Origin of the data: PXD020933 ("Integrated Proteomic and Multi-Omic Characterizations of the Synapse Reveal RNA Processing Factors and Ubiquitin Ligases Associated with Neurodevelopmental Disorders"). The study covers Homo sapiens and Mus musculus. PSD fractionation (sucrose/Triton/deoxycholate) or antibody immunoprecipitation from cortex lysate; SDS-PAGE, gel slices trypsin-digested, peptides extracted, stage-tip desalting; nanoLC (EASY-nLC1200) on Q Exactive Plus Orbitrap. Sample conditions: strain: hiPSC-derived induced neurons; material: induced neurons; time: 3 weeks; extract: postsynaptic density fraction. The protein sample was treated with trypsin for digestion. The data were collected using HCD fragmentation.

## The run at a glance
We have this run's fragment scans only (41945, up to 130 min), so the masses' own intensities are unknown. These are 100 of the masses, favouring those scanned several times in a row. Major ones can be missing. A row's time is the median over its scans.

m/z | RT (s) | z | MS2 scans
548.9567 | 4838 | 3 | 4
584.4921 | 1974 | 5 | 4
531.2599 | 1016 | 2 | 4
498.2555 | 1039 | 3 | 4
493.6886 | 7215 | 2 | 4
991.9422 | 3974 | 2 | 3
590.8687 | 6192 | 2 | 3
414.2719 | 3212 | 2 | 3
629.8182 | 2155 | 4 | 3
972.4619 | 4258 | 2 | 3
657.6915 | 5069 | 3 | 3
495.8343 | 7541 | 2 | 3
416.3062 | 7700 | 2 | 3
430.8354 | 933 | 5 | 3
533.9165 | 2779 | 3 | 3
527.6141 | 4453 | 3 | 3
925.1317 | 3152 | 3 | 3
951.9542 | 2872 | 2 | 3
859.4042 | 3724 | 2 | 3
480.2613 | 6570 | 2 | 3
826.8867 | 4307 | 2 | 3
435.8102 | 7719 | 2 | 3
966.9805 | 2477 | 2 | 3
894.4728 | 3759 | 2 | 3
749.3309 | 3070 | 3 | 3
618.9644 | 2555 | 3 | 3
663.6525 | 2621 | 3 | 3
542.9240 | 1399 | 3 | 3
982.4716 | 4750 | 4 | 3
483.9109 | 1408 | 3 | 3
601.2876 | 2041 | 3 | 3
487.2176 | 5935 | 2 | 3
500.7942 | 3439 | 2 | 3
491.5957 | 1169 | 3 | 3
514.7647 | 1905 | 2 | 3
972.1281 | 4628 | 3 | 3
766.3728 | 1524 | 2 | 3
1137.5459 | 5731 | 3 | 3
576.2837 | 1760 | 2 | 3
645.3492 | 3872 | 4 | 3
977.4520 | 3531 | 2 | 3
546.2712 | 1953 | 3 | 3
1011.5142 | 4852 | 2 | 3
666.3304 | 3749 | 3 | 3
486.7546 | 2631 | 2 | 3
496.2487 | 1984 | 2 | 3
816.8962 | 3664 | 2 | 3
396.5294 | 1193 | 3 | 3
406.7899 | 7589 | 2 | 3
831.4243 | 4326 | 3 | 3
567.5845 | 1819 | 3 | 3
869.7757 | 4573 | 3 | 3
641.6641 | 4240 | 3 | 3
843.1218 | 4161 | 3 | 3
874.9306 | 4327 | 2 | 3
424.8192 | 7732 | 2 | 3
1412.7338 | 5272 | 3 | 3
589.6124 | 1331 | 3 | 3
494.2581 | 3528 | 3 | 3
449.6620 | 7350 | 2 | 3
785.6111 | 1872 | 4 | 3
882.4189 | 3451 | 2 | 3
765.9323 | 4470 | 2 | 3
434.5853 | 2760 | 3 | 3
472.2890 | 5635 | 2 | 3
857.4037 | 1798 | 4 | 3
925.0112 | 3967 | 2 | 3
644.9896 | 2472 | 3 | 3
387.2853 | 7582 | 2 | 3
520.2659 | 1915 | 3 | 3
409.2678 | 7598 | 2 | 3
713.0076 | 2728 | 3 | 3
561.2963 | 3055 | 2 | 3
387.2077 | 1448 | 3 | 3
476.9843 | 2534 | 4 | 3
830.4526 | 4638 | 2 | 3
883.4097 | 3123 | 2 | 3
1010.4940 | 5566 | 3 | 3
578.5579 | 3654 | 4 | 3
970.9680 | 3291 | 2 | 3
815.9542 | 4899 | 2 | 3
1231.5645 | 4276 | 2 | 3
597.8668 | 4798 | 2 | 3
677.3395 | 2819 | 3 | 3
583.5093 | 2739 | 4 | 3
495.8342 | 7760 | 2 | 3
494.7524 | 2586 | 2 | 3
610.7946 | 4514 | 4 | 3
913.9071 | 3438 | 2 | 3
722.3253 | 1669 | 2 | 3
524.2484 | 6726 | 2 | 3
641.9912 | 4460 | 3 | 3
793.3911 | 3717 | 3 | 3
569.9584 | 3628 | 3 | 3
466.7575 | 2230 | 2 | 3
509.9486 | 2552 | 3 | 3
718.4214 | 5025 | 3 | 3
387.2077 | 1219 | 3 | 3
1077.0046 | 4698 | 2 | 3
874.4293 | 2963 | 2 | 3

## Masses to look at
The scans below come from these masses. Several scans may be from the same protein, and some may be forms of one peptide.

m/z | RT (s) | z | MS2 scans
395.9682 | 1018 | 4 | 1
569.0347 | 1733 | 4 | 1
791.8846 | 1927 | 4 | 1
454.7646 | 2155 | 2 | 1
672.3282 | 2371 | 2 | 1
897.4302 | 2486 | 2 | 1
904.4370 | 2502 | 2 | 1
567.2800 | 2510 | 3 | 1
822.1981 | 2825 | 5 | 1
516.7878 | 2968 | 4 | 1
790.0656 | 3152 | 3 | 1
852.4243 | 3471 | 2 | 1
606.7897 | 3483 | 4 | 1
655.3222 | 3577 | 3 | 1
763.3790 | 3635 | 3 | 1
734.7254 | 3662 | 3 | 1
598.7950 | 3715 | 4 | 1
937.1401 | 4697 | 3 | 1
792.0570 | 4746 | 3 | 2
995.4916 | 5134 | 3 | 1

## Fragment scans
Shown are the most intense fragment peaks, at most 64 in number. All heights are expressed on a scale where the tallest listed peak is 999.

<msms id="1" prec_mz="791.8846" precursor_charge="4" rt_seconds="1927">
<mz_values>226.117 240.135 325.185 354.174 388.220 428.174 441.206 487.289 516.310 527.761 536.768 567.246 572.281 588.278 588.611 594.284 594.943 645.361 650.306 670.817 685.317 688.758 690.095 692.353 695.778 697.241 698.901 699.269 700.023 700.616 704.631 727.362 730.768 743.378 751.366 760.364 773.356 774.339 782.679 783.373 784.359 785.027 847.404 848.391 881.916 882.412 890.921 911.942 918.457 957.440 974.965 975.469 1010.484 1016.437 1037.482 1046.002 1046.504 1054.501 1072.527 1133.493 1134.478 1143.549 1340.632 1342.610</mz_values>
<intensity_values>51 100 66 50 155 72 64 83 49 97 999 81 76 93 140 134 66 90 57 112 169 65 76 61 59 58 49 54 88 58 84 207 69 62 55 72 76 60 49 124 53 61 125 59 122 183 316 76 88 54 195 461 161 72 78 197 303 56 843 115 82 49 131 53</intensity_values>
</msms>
Best match: [+27.9949]-M[+15.9949]EEGGRDKAPVQPQQSPAAAPGGTDEKPSGK 25%; else M[+15.9949]EEGGRDK[+27.9949]APVQPQQSPAAAPGGTDEKPSGK 5%
Too few site-determining ions to place the modification firmly.
Assignments, taking the likeliest candidate: 226.117 [int. QP], 240.135 [int. PAA], 325.185 [int. PVQ], 388.220 [y4], 428.174 [int. PGGTD], 441.206 [int. PQQS], 516.310 [y5], 527.761 [y11-H2O^2], 536.768 [y11^2], 572.281 [y12^2], 594.943 [b16^3], 645.361 [y6], 784.359 [b14^2], 848.391 [b15^2], 911.942 [y19^2], 918.457 [y9], 975.469 [y10], 1054.501 [y11-H2O], 1072.527 [y11], 1143.549 [y12], 1342.610 [b12]

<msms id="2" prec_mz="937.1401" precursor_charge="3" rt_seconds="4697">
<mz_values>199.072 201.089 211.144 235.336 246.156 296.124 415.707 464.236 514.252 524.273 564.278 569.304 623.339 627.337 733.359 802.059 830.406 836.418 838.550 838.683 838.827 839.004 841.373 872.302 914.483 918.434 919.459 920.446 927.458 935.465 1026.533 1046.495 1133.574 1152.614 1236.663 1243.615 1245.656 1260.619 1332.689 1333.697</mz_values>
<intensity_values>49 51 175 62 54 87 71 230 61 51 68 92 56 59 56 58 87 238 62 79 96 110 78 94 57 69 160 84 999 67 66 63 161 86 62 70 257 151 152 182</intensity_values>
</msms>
Best match: EAEALLQSM[+15.9949]GLTPESPIVPPPMSPSSK 90%
Assignments: 201.089 [b2], 211.144 [int. PI], 415.707 [y8^2], 464.236 [y9^2], 514.252 [b5], 524.273 [int. PESPI], 623.339 [int. PESPIV], 627.337 [b6], 733.359 [y7], 830.406 [y8], 927.458 [y9], 1026.533 [y10], 1046.495 [b10], 1236.663 [y12], 1260.619 [b12]

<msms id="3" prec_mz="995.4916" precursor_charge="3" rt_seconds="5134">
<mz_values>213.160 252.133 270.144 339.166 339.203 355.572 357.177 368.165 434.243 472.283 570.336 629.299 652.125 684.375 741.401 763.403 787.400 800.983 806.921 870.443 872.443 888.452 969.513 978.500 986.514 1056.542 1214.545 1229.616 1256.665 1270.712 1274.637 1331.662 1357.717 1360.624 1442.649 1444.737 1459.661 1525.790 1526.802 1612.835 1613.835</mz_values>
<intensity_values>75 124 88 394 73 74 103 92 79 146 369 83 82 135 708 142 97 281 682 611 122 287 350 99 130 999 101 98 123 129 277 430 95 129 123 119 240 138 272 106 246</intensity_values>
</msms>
Best match: LDLW[+31.9898]NLNNDTEVPTASISVEGNPALNR 35%
Assignments: 252.133 [int. PTA-H2O], 270.144 [int. PTA], 357.177 [int. PTAS], 570.336 [y5], 684.375 [y6], 741.401 [y7], 763.403 [y15^2], 787.400 [b6], 870.443 [y8], 969.513 [y9], 1056.542 [y10], 1214.545 [b10-NH3], 1256.665 [y12], 1442.649 [b12-NH3], 1459.661 [b12], 1525.790 [y15]

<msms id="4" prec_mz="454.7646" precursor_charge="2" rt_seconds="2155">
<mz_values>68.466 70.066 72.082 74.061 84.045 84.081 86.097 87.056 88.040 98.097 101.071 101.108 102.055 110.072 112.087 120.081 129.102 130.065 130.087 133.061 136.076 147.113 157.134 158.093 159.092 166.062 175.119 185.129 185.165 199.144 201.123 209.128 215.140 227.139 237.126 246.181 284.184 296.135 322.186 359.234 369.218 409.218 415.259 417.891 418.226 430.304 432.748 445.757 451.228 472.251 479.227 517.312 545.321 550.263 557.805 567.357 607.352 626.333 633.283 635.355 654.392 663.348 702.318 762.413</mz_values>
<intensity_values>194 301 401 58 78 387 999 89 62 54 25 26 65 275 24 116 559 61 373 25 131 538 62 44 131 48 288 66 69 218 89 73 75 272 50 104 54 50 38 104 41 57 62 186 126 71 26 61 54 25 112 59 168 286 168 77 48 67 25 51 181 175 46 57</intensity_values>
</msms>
Best match: ETYRLVK 60%
Assignments: 72.082 [immonium V], 74.061 [immonium T], 84.045 [immonium E-H2O], 84.081 [immonium K-NH3], 86.097 [immonium L/I], 101.108 [immonium K], 102.055 [a1], 112.087 [immonium R-NH3], 129.102 [y1-H2O], 130.087 [y1-NH3], 136.076 [immonium Y], 147.113 [y1], 246.181 [y2], 445.757 [precursor-H2O^2], 550.263 [b4], 635.355 [a5], 663.348 [b5], 762.413 [b6]

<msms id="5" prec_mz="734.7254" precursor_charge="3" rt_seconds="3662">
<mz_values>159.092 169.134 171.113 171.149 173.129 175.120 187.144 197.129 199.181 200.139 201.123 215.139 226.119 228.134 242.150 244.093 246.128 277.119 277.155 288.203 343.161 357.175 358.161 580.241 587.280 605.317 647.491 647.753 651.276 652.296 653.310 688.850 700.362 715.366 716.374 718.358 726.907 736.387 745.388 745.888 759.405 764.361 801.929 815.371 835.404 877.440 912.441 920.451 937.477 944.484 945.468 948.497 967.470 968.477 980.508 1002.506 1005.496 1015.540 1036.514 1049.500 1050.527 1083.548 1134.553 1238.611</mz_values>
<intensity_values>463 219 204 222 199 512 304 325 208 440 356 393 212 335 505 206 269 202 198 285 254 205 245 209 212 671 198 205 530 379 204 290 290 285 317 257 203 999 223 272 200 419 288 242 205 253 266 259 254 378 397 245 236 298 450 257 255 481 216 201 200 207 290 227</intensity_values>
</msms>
Best match: LQDELLLNKEQLLAEM[+15.9949]ER isolated at M+1 99%
Assignments: 175.120 [y1], 242.150 [b2], 357.175 [b3], 358.161 [int. DEL], 580.241 [y4], 587.280 [y5-CH4SO], 651.276 [y5], 688.850 [y11^2], 700.362 [y6-CH4SO], 736.387 [y12-H2O^2], 745.388 [y12^2], 745.888 [y12^2+i], 764.361 [y6], 801.929 [y13^2], 877.440 [y7], 980.508 [y16^2], 1005.496 [y8], 1134.553 [y9]

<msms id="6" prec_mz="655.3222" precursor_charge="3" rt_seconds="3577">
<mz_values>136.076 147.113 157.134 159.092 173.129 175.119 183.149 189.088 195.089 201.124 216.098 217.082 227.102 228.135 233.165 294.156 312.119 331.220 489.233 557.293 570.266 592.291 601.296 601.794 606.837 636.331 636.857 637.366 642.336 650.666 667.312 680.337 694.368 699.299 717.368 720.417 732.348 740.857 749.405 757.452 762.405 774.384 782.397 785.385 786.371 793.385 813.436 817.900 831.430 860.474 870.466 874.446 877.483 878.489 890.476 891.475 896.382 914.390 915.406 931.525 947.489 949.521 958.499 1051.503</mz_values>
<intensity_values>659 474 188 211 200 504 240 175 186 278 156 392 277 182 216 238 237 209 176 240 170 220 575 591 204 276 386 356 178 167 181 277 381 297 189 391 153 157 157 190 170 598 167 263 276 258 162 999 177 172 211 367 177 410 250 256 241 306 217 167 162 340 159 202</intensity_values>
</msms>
Best match: TDLSC[+57.0215]DAAAATTILGGDRR 90%
Assignments: 175.119 [y1], 189.088 [a2], 217.082 [b2], 228.135 [int. LGG], 331.220 [y2], 636.857 [y13^2], 694.368 [y14^2], 774.384 [y15^2], 817.900 [y16^2], 874.446 [y17^2]

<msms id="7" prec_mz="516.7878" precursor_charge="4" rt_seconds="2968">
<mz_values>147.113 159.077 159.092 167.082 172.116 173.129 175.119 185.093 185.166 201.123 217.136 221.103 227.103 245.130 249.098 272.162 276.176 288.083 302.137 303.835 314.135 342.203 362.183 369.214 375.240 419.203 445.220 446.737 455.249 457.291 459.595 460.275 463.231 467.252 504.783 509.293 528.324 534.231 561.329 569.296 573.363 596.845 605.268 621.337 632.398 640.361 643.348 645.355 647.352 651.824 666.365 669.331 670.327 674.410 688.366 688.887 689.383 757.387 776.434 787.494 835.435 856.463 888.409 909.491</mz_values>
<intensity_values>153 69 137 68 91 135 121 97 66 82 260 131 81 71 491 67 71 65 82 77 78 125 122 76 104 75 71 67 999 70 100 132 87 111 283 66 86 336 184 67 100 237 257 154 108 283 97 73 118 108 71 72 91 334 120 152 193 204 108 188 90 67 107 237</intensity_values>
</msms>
Best match: FKVPSEPSALVPESAPRPR 99%
Assignments: 175.119 [y1], 272.162 [int. SAL], 303.835 [y8^3], 314.135 [int. PSE], 342.203 [y6^2], 369.214 [int. PSAL], 375.240 [b3], 446.737 [y8-NH3^2], 455.249 [y8^2], 459.595 [y13^3], 504.783 [y9^2], 561.329 [y10^2], 596.845 [y11^2], 640.361 [y12^2], 666.365 [y6-NH3], 688.366 [b6], 688.887 [y13^2], 689.383 [y13^2+i], 909.491 [y8]

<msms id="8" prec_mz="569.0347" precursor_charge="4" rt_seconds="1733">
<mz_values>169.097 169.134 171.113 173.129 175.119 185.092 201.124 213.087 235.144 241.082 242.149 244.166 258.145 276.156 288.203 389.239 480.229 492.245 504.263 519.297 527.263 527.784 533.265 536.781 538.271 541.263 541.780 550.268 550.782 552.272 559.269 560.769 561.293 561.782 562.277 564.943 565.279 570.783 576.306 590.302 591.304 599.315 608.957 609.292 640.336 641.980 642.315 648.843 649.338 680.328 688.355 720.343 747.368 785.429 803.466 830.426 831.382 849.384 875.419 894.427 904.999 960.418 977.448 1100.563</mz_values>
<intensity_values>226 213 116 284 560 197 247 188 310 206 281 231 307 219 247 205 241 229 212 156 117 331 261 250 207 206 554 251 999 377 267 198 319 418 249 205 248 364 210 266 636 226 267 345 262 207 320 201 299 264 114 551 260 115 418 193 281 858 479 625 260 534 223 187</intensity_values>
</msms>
Best match: ETDQKKEAVAPVQEESDLEK 90%
Assignments: 213.087 [b2-H2O], 242.149 [int. AVA], 258.145 [y2-H2O], 276.156 [y2], 389.239 [y3], 504.263 [y4], 541.780 [b10-H2O^2], 550.782 [b10^2], 590.302 [b11-H2O^2], 591.304 [y5], 599.315 [b11^2], 640.336 [b12-NH3^2], 648.843 [b12^2], 649.338 [b12^2+i], 720.343 [y6], 831.382 [y7-H2O], 849.384 [y7], 960.418 [y8-NH3], 977.448 [y8], 1100.563 [b10]

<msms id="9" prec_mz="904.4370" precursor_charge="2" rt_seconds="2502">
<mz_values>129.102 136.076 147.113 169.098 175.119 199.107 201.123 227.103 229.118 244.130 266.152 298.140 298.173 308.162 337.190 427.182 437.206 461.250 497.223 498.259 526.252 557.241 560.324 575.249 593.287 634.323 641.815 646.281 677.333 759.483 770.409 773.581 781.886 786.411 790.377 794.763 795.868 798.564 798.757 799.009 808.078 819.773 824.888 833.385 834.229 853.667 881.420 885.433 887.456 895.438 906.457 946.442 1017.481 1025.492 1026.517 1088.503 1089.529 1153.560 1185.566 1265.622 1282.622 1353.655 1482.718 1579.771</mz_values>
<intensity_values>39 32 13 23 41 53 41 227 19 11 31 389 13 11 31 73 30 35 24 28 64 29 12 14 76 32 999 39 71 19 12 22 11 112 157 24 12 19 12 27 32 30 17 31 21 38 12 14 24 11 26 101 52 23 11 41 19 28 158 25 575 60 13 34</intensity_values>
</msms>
Best match: no reliable match

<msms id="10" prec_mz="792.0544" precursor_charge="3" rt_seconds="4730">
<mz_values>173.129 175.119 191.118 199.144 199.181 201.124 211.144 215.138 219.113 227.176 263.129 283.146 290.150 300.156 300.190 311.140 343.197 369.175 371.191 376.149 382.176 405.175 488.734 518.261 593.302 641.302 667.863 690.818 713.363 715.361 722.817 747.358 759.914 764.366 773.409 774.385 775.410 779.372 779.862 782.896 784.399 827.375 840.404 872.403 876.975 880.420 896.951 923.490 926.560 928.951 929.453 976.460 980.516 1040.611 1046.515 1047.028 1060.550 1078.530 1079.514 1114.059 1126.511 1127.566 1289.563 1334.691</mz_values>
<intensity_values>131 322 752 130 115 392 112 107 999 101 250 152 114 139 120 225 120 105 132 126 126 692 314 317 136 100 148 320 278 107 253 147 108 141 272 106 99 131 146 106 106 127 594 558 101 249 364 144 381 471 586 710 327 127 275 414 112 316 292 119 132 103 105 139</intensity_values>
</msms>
Best match: FAADIISVLAM[+15.9949]TM[+15.9949]SGEREC[+57.0215]LK 90%
Assignments: 191.118 [a2], 219.113 [b2], 290.150 [b3], 300.156 [int. ADI], 300.190 [int. ISV], 371.191 [int. AADI], 405.175 [b4], 518.261 [b5], 690.818 [y12-CH4SO^2], 722.817 [y12^2], 747.358 [y13-CH4SO^2], 779.372 [y13^2], 840.404 [y15-CH4SO^2], 872.403 [y15^2], 896.951 [y16-CH4SO^2], 928.951 [y16^2], 929.453 [y16^2+i], 1078.530 [y19^2], 1114.059 [y20^2]

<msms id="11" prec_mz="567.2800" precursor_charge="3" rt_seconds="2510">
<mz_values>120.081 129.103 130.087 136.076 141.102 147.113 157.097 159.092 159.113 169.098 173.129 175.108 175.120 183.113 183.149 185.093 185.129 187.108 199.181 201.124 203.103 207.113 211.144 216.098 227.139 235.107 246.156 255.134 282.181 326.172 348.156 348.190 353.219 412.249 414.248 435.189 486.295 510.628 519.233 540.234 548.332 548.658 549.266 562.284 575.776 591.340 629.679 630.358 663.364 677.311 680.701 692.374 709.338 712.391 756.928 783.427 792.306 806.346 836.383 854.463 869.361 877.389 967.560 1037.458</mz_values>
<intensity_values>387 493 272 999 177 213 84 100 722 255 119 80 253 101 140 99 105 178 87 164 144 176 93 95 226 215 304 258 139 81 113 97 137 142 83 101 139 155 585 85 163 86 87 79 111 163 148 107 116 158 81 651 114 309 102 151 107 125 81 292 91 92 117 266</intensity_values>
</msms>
Best match: TTYALLPAC[+57.0215]GPHGDAR 90%
Assignments: 136.076 [immonium Y], 175.108 [a2], 175.120 [y1], 185.093 [b2-H2O], 203.103 [b2], 246.156 [y2], 282.181 [int. LPA], 348.156 [b3-H2O], 348.190 [int. YAL], 435.189 [y8^2], 519.233 [y10^2], 575.776 [y11^2], 709.338 [y7], 869.361 [y8], 1037.458 [y10]

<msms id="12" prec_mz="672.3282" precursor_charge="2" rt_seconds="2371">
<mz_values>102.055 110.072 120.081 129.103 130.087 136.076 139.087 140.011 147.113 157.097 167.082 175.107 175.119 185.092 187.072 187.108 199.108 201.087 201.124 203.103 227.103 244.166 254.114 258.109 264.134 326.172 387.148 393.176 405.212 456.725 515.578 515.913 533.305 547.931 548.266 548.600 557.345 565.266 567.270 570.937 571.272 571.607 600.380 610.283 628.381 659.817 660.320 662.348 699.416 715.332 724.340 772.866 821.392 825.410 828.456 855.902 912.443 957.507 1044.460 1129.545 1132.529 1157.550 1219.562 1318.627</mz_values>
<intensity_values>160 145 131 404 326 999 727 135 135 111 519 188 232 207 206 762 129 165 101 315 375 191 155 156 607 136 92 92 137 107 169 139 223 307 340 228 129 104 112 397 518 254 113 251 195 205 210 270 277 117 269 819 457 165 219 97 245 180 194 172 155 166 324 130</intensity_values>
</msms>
Best match: ADAEEEAATRIPA 99%
Assignments: 102.055 [immonium E], 187.072 [b2], 187.108 [y2], 258.109 [b3], 387.148 [b4], 557.345 [y5], 628.381 [y6], 699.416 [y7], 828.456 [y8], 957.507 [y9], 1044.460 [b10], 1129.545 [a11], 1157.550 [b11]

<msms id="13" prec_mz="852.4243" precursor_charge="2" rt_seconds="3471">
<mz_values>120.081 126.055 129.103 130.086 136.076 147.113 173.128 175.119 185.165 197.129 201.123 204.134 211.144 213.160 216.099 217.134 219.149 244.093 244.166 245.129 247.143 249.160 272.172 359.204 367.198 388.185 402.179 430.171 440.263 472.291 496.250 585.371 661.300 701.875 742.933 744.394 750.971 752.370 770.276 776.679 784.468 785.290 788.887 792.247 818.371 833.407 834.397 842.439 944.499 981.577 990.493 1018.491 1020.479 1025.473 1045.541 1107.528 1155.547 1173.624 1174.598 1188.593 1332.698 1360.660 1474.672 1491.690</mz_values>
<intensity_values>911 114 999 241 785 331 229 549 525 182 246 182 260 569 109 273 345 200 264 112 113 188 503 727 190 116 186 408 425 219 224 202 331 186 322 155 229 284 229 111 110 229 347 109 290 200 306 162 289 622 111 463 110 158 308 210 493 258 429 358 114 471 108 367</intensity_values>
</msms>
Best match: IVMGEETC[+57.0215]QALLSPR 99%
Assignments: 175.119 [y1], 185.165 [a2], 213.160 [b2], 272.172 [y2], 359.204 [y3], 472.291 [y4], 585.371 [y5], 784.468 [y7], 944.499 [y8], 1045.541 [y9], 1174.598 [y10], 1360.660 [y12], 1474.672 [y13-NH3], 1491.690 [y13]

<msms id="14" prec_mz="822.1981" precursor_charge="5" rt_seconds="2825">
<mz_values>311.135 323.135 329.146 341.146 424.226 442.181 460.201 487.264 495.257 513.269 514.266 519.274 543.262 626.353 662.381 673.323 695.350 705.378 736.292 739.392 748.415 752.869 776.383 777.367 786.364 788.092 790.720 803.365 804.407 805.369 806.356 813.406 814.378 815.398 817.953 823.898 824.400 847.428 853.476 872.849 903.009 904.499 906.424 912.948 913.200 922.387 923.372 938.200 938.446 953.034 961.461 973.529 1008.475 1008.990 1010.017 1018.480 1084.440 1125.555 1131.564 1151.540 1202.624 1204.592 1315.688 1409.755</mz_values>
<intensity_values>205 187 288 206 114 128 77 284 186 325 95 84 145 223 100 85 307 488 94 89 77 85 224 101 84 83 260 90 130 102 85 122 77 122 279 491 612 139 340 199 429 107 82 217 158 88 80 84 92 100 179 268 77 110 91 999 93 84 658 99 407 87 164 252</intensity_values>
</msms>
Best match: ETQTPVM[+15.9949]AQPKEDEEEDDDVVAPKPPIEPEEEKTLK 60%
Assignments: 341.146 [b3-H2O], 460.201 [b4], 487.264 [y8^2], 543.262 [y9-NH3^2], 705.378 [y12^2], 803.365 [b7], 817.953 [y14^2], 853.476 [y15^2], 903.009 [y16^2], 973.529 [y8], 1409.755 [y12]

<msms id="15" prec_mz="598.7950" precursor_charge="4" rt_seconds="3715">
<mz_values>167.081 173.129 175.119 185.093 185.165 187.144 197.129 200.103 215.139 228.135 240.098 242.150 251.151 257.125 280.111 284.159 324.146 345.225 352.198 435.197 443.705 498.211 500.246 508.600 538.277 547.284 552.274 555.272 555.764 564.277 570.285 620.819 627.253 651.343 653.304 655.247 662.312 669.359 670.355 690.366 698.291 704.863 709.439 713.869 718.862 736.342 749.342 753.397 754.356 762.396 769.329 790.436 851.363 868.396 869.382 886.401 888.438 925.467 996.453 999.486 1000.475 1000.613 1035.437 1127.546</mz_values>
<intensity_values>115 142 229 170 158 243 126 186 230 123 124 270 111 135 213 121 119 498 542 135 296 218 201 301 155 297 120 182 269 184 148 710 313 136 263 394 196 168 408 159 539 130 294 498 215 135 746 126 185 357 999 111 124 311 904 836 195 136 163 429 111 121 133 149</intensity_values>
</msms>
Best match: TLHWDTDPSVLQLHSDSDLGR 99%
Assignments: 167.081 [int. PS-H2O], 175.119 [y1], 185.093 [int. PS], 187.144 [a2], 197.129 [b2-H2O], 215.139 [b2], 242.150 [int. LQ], 251.151 [int. LH], 284.159 [int. PSV], 324.146 [int. HW], 345.225 [y3], 352.198 [b3], 435.197 [b7^2], 443.705 [y8^2], 500.246 [y9^2], 508.600 [y14^3], 538.277 [b4], 547.284 [y5], 555.272 [y10-H2O^2], 555.764 [y10-NH3^2], 564.277 [y10^2], 620.819 [y11^2], 653.304 [b5], 662.312 [y6], 670.355 [y12^2], 704.863 [y13-H2O^2], 713.869 [y13^2], 736.342 [b6-H2O], 749.342 [y7], 753.397 [y14-H2O^2], 754.356 [b6], 762.396 [y14^2], 851.363 [b7-H2O], 868.396 [y8-H2O], 869.382 [b7], 886.401 [y8], 999.486 [y9], 1127.546 [y10]
Likely interfering peptide: ELAQQVQQVAAEYC[+57.0215]R (3+), giving 498.211 [y3], 627.253 [y4], 669.359 [b6], 698.291 [y5], 769.329 [y6], 996.453 [y8]

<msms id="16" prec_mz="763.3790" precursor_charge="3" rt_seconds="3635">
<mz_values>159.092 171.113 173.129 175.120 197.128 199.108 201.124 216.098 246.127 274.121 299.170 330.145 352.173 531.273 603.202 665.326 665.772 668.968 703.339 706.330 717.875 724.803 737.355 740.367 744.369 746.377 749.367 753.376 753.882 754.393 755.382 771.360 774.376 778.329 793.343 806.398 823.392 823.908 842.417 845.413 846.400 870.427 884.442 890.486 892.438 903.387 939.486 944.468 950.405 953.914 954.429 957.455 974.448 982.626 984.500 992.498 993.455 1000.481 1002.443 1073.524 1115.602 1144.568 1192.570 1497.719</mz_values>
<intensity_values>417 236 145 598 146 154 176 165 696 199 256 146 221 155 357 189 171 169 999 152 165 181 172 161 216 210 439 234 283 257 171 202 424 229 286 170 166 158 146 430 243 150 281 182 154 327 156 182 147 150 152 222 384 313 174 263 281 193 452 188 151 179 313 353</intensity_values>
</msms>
Best match: GLQAQDGTVSWAVEAAPQTSDR isolated at M+1 90%
Assignments: 159.092 [immonium W], 171.113 [b2], 175.120 [y1], 299.170 [b3], 352.173 [y6^2], 703.339 [y6], 771.360 [b8], 774.376 [y7], 845.413 [y8], 870.427 [b9], 957.455 [b10], 974.448 [y9], 1073.524 [y10], 1144.568 [y11]

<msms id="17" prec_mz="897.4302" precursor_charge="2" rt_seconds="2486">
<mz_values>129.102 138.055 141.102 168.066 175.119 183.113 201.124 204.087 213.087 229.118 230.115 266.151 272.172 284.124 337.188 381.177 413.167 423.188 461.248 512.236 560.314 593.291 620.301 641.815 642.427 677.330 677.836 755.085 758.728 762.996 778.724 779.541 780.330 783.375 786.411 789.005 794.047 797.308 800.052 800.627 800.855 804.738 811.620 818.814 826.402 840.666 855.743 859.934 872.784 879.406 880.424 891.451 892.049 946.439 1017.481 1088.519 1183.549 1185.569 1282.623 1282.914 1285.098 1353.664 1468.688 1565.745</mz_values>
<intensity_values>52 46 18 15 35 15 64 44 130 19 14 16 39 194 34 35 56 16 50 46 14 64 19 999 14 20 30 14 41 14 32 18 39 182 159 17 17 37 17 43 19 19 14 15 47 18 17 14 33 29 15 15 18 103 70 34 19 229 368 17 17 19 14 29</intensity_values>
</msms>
Best match: EVPDAPPAAC[+57.0215]PEVSQAR 99%
Assignments: 175.119 [y1], 201.124 [a2], 213.087 [int. PD], 229.118 [b2], 266.151 [int. APP], 284.124 [int. PDA], 337.188 [int. APPA], 381.177 [int. PDAP], 423.188 [b4-H2O], 461.248 [y4], 512.236 [b5], 560.314 [y5], 593.291 [y11^2], 641.815 [y12^2], 677.330 [y13^2], 677.836 [y13^2+i], 783.375 [y15^2], 786.411 [y7], 946.439 [y8], 1017.481 [y9], 1088.519 [y10], 1185.569 [y11], 1282.623 [y12], 1353.664 [y13], 1468.688 [y14], 1565.745 [y15]

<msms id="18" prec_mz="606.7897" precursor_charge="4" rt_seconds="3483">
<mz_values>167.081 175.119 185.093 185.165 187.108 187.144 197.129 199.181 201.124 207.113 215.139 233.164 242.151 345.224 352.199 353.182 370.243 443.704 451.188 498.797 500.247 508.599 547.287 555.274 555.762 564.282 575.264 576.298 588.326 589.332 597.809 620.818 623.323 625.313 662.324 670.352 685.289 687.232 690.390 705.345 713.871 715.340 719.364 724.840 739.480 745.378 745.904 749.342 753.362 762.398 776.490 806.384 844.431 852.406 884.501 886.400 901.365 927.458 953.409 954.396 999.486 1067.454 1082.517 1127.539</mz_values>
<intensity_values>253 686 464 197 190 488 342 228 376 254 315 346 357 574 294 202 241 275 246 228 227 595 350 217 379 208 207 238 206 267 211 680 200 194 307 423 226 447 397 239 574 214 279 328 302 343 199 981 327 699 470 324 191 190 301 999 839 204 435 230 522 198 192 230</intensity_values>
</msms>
Compared with scan 15, this peptide measures about 31.98 Da heavier. Recurring here: that scan's y9, y9^2, y10, y11^2, y12^2, y13^2, y14^2 and y14^3. Shifted by that mass, divided by the ion's charge: scan 15's b5 to 685.289, b7 to 901.365, b7^2 to 451.188.
Best match: TLHW[+31.9898]DTDPSVLQLHSDSDLGR 85%
Assignments: 167.081 [int. PS-H2O], 175.119 [y1], 185.093 [int. PS], 187.108 [int. SV], 187.144 [a2], 197.129 [b2-H2O], 215.139 [b2], 242.151 [int. LQ], 345.224 [y3], 352.199 [b3], 443.704 [y8^2], 451.188 [b7^2], 500.247 [y9^2], 508.599 [y14^3], 547.287 [y5], 555.274 [y10-H2O^2], 555.762 [y10-NH3^2], 620.818 [y11^2], 670.352 [y12^2], 685.289 [b5], 713.871 [y13^2], 749.342 [y7], 762.398 [y14^2], 886.400 [y8], 901.365 [b7], 999.486 [y9], 1127.539 [y10]

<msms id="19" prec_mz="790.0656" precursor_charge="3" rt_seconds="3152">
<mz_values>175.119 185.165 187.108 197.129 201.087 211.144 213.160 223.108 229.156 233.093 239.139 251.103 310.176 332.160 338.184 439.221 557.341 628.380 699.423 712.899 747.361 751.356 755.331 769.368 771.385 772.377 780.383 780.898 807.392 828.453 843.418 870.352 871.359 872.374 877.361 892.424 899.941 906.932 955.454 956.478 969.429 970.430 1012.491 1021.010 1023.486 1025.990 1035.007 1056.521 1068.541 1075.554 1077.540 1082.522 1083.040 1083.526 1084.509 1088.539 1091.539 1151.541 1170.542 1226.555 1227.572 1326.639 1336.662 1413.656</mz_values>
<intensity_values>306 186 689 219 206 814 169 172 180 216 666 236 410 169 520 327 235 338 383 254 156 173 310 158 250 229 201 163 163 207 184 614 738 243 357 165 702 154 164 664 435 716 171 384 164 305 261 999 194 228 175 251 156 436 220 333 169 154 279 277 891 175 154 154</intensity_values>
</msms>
Against scan 12, the neutral mass is about 1024.53 Da heavier. The peaks in common include scan 12's y2, y5, y6, y7 and y8.
Best match: [+42.0106]-TLAEINANRADAEEEAATRIPA 60%
Assignments: 187.108 [y2], 229.156 [a2], 239.139 [b2-H2O], 310.176 [b3-H2O], 439.221 [b4-H2O], 557.341 [y5], 628.380 [y6], 699.423 [y7], 807.392 [y15^2], 828.453 [y8], 899.941 [y17^2], 956.478 [y18^2], 1012.491 [y19-NH3^2], 1021.010 [y19^2], 1025.990 [b19-H2O^2], 1035.007 [b19^2], 1056.521 [y20^2], 1068.541 [y10-H2O], 1082.522 [b20-H2O^2], 1083.040 [b20-NH3^2], 1091.539 [b20^2], 1326.639 [y13-NH3]

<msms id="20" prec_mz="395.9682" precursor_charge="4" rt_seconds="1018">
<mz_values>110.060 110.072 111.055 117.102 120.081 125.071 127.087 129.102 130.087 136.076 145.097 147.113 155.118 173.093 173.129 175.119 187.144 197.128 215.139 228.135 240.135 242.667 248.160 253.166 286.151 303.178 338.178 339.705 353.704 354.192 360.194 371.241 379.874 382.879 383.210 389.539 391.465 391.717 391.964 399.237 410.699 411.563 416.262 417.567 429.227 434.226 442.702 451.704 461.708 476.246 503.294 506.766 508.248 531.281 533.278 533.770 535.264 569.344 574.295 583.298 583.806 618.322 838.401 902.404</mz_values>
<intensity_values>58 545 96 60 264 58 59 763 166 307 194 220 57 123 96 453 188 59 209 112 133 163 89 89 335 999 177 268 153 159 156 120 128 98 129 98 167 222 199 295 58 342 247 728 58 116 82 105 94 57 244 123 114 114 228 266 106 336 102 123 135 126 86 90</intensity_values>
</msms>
Best match: LRELGHEKDSLQR 99%
Assignments: 110.072 [immonium H], 127.087 [b2-NH3^2], 175.119 [y1], 253.166 [b2-NH3], 286.151 [y2-NH3], 303.178 [y2], 338.178 [y8^3], 353.704 [b6^2], 360.194 [b9^3], 371.241 [a3], 391.465 [precursor-H2O^4], 391.717 [precursor-NH3^4], 391.964 [precursor-NH3^4+i], 399.237 [b3], 416.262 [y3], 429.227 [y7-H2O^2], 503.294 [y4], 506.766 [y8^2], 569.344 [b5], 574.295 [b10-H2O^2], 583.298 [b10^2], 583.806 [b10^2+i], 618.322 [y5]

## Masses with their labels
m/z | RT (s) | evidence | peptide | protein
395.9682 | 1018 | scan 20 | LRELGHEKDSLQR | PPFIA3
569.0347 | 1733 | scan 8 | ETDQKKEAVAPVQEESDLEK | DYNC1I2
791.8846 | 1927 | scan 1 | [+27.9949]-M[+15.9949]EEGGRDKAPVQPQQSPAAAPGGTDEKPSGK (only a guess) | PSMD2, if the peptide is right
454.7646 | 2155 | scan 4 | ETYRLVK (uncertain) | -
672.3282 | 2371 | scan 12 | ADAEEEAATRIPA | DYNC1I2
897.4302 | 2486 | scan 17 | EVPDAPPAAC[+57.0215]PEVSQAR | NACAD
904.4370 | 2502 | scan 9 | not assigned | -
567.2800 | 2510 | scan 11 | TTYALLPAC[+57.0215]GPHGDAR | NACAD
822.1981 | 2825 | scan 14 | ETQTPVM[+15.9949]AQPKEDEEEDDDVVAPKPPIEPEEEKTLK (uncertain) | DYNC1I2, if the peptide is right
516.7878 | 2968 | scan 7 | FKVPSEPSALVPESAPRPR | NACAD
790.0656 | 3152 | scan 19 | [+42.0106]-TLAEINANRADAEEEAATRIPA (uncertain) | DYNC1I2, if the peptide is right
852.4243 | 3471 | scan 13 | IVMGEETC[+57.0215]QALLSPR | NACAD
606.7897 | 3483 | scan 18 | TLHW[+31.9898]DTDPSVLQLHSDSDLGR | DYNC1I2
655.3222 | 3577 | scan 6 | TDLSC[+57.0215]DAAAATTILGGDRR | NACAD
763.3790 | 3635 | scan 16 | GLQAQDGTVSWAVEAAPQTSDR isolated at M+1 | NACAD
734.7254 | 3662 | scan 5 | LQDELLLNKEQLLAEM[+15.9949]ER isolated at M+1 | PPFIA3
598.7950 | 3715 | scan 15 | TLHWDTDPSVLQLHSDSDLGR | DYNC1I2
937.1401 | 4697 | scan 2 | EAEALLQSM[+15.9949]GLTPESPIVPPPMSPSSK | a variant or close relative of DYNC1I2
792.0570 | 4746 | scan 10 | FAADIISVLAM[+15.9949]TM[+15.9949]SGEREC[+57.0215]LK | PSMD2
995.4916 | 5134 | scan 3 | LDLW[+31.9898]NLNNDTEVPTASISVEGNPALNR (only a guess) | DYNC1I2, if the peptide is right

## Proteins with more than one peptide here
- Scans 2, 8, 12, 15 and 18: 4 peptides of Cytoplasmic dynein 1 intermediate chain 2 (DYNC1I2, Q13409) or of its close relatives. Scans 3, 14 and 19 may belong here too.
- Scans 5 and 20: 2 peptides of Liprin-alpha-3 (PPFIA3, O75145). These scans cover residues 60-72 and 472-489 of its 1194 residues.
- Scans 6, 7, 11, 13, 16 and 17: 6 peptides of NAC-alpha domain-containing protein 1 (NACAD, O15069). These scans cover residues 22-40, 119-133, 183-198, 433-454, 1102-1118 and 1484-1502 of its 1562 residues.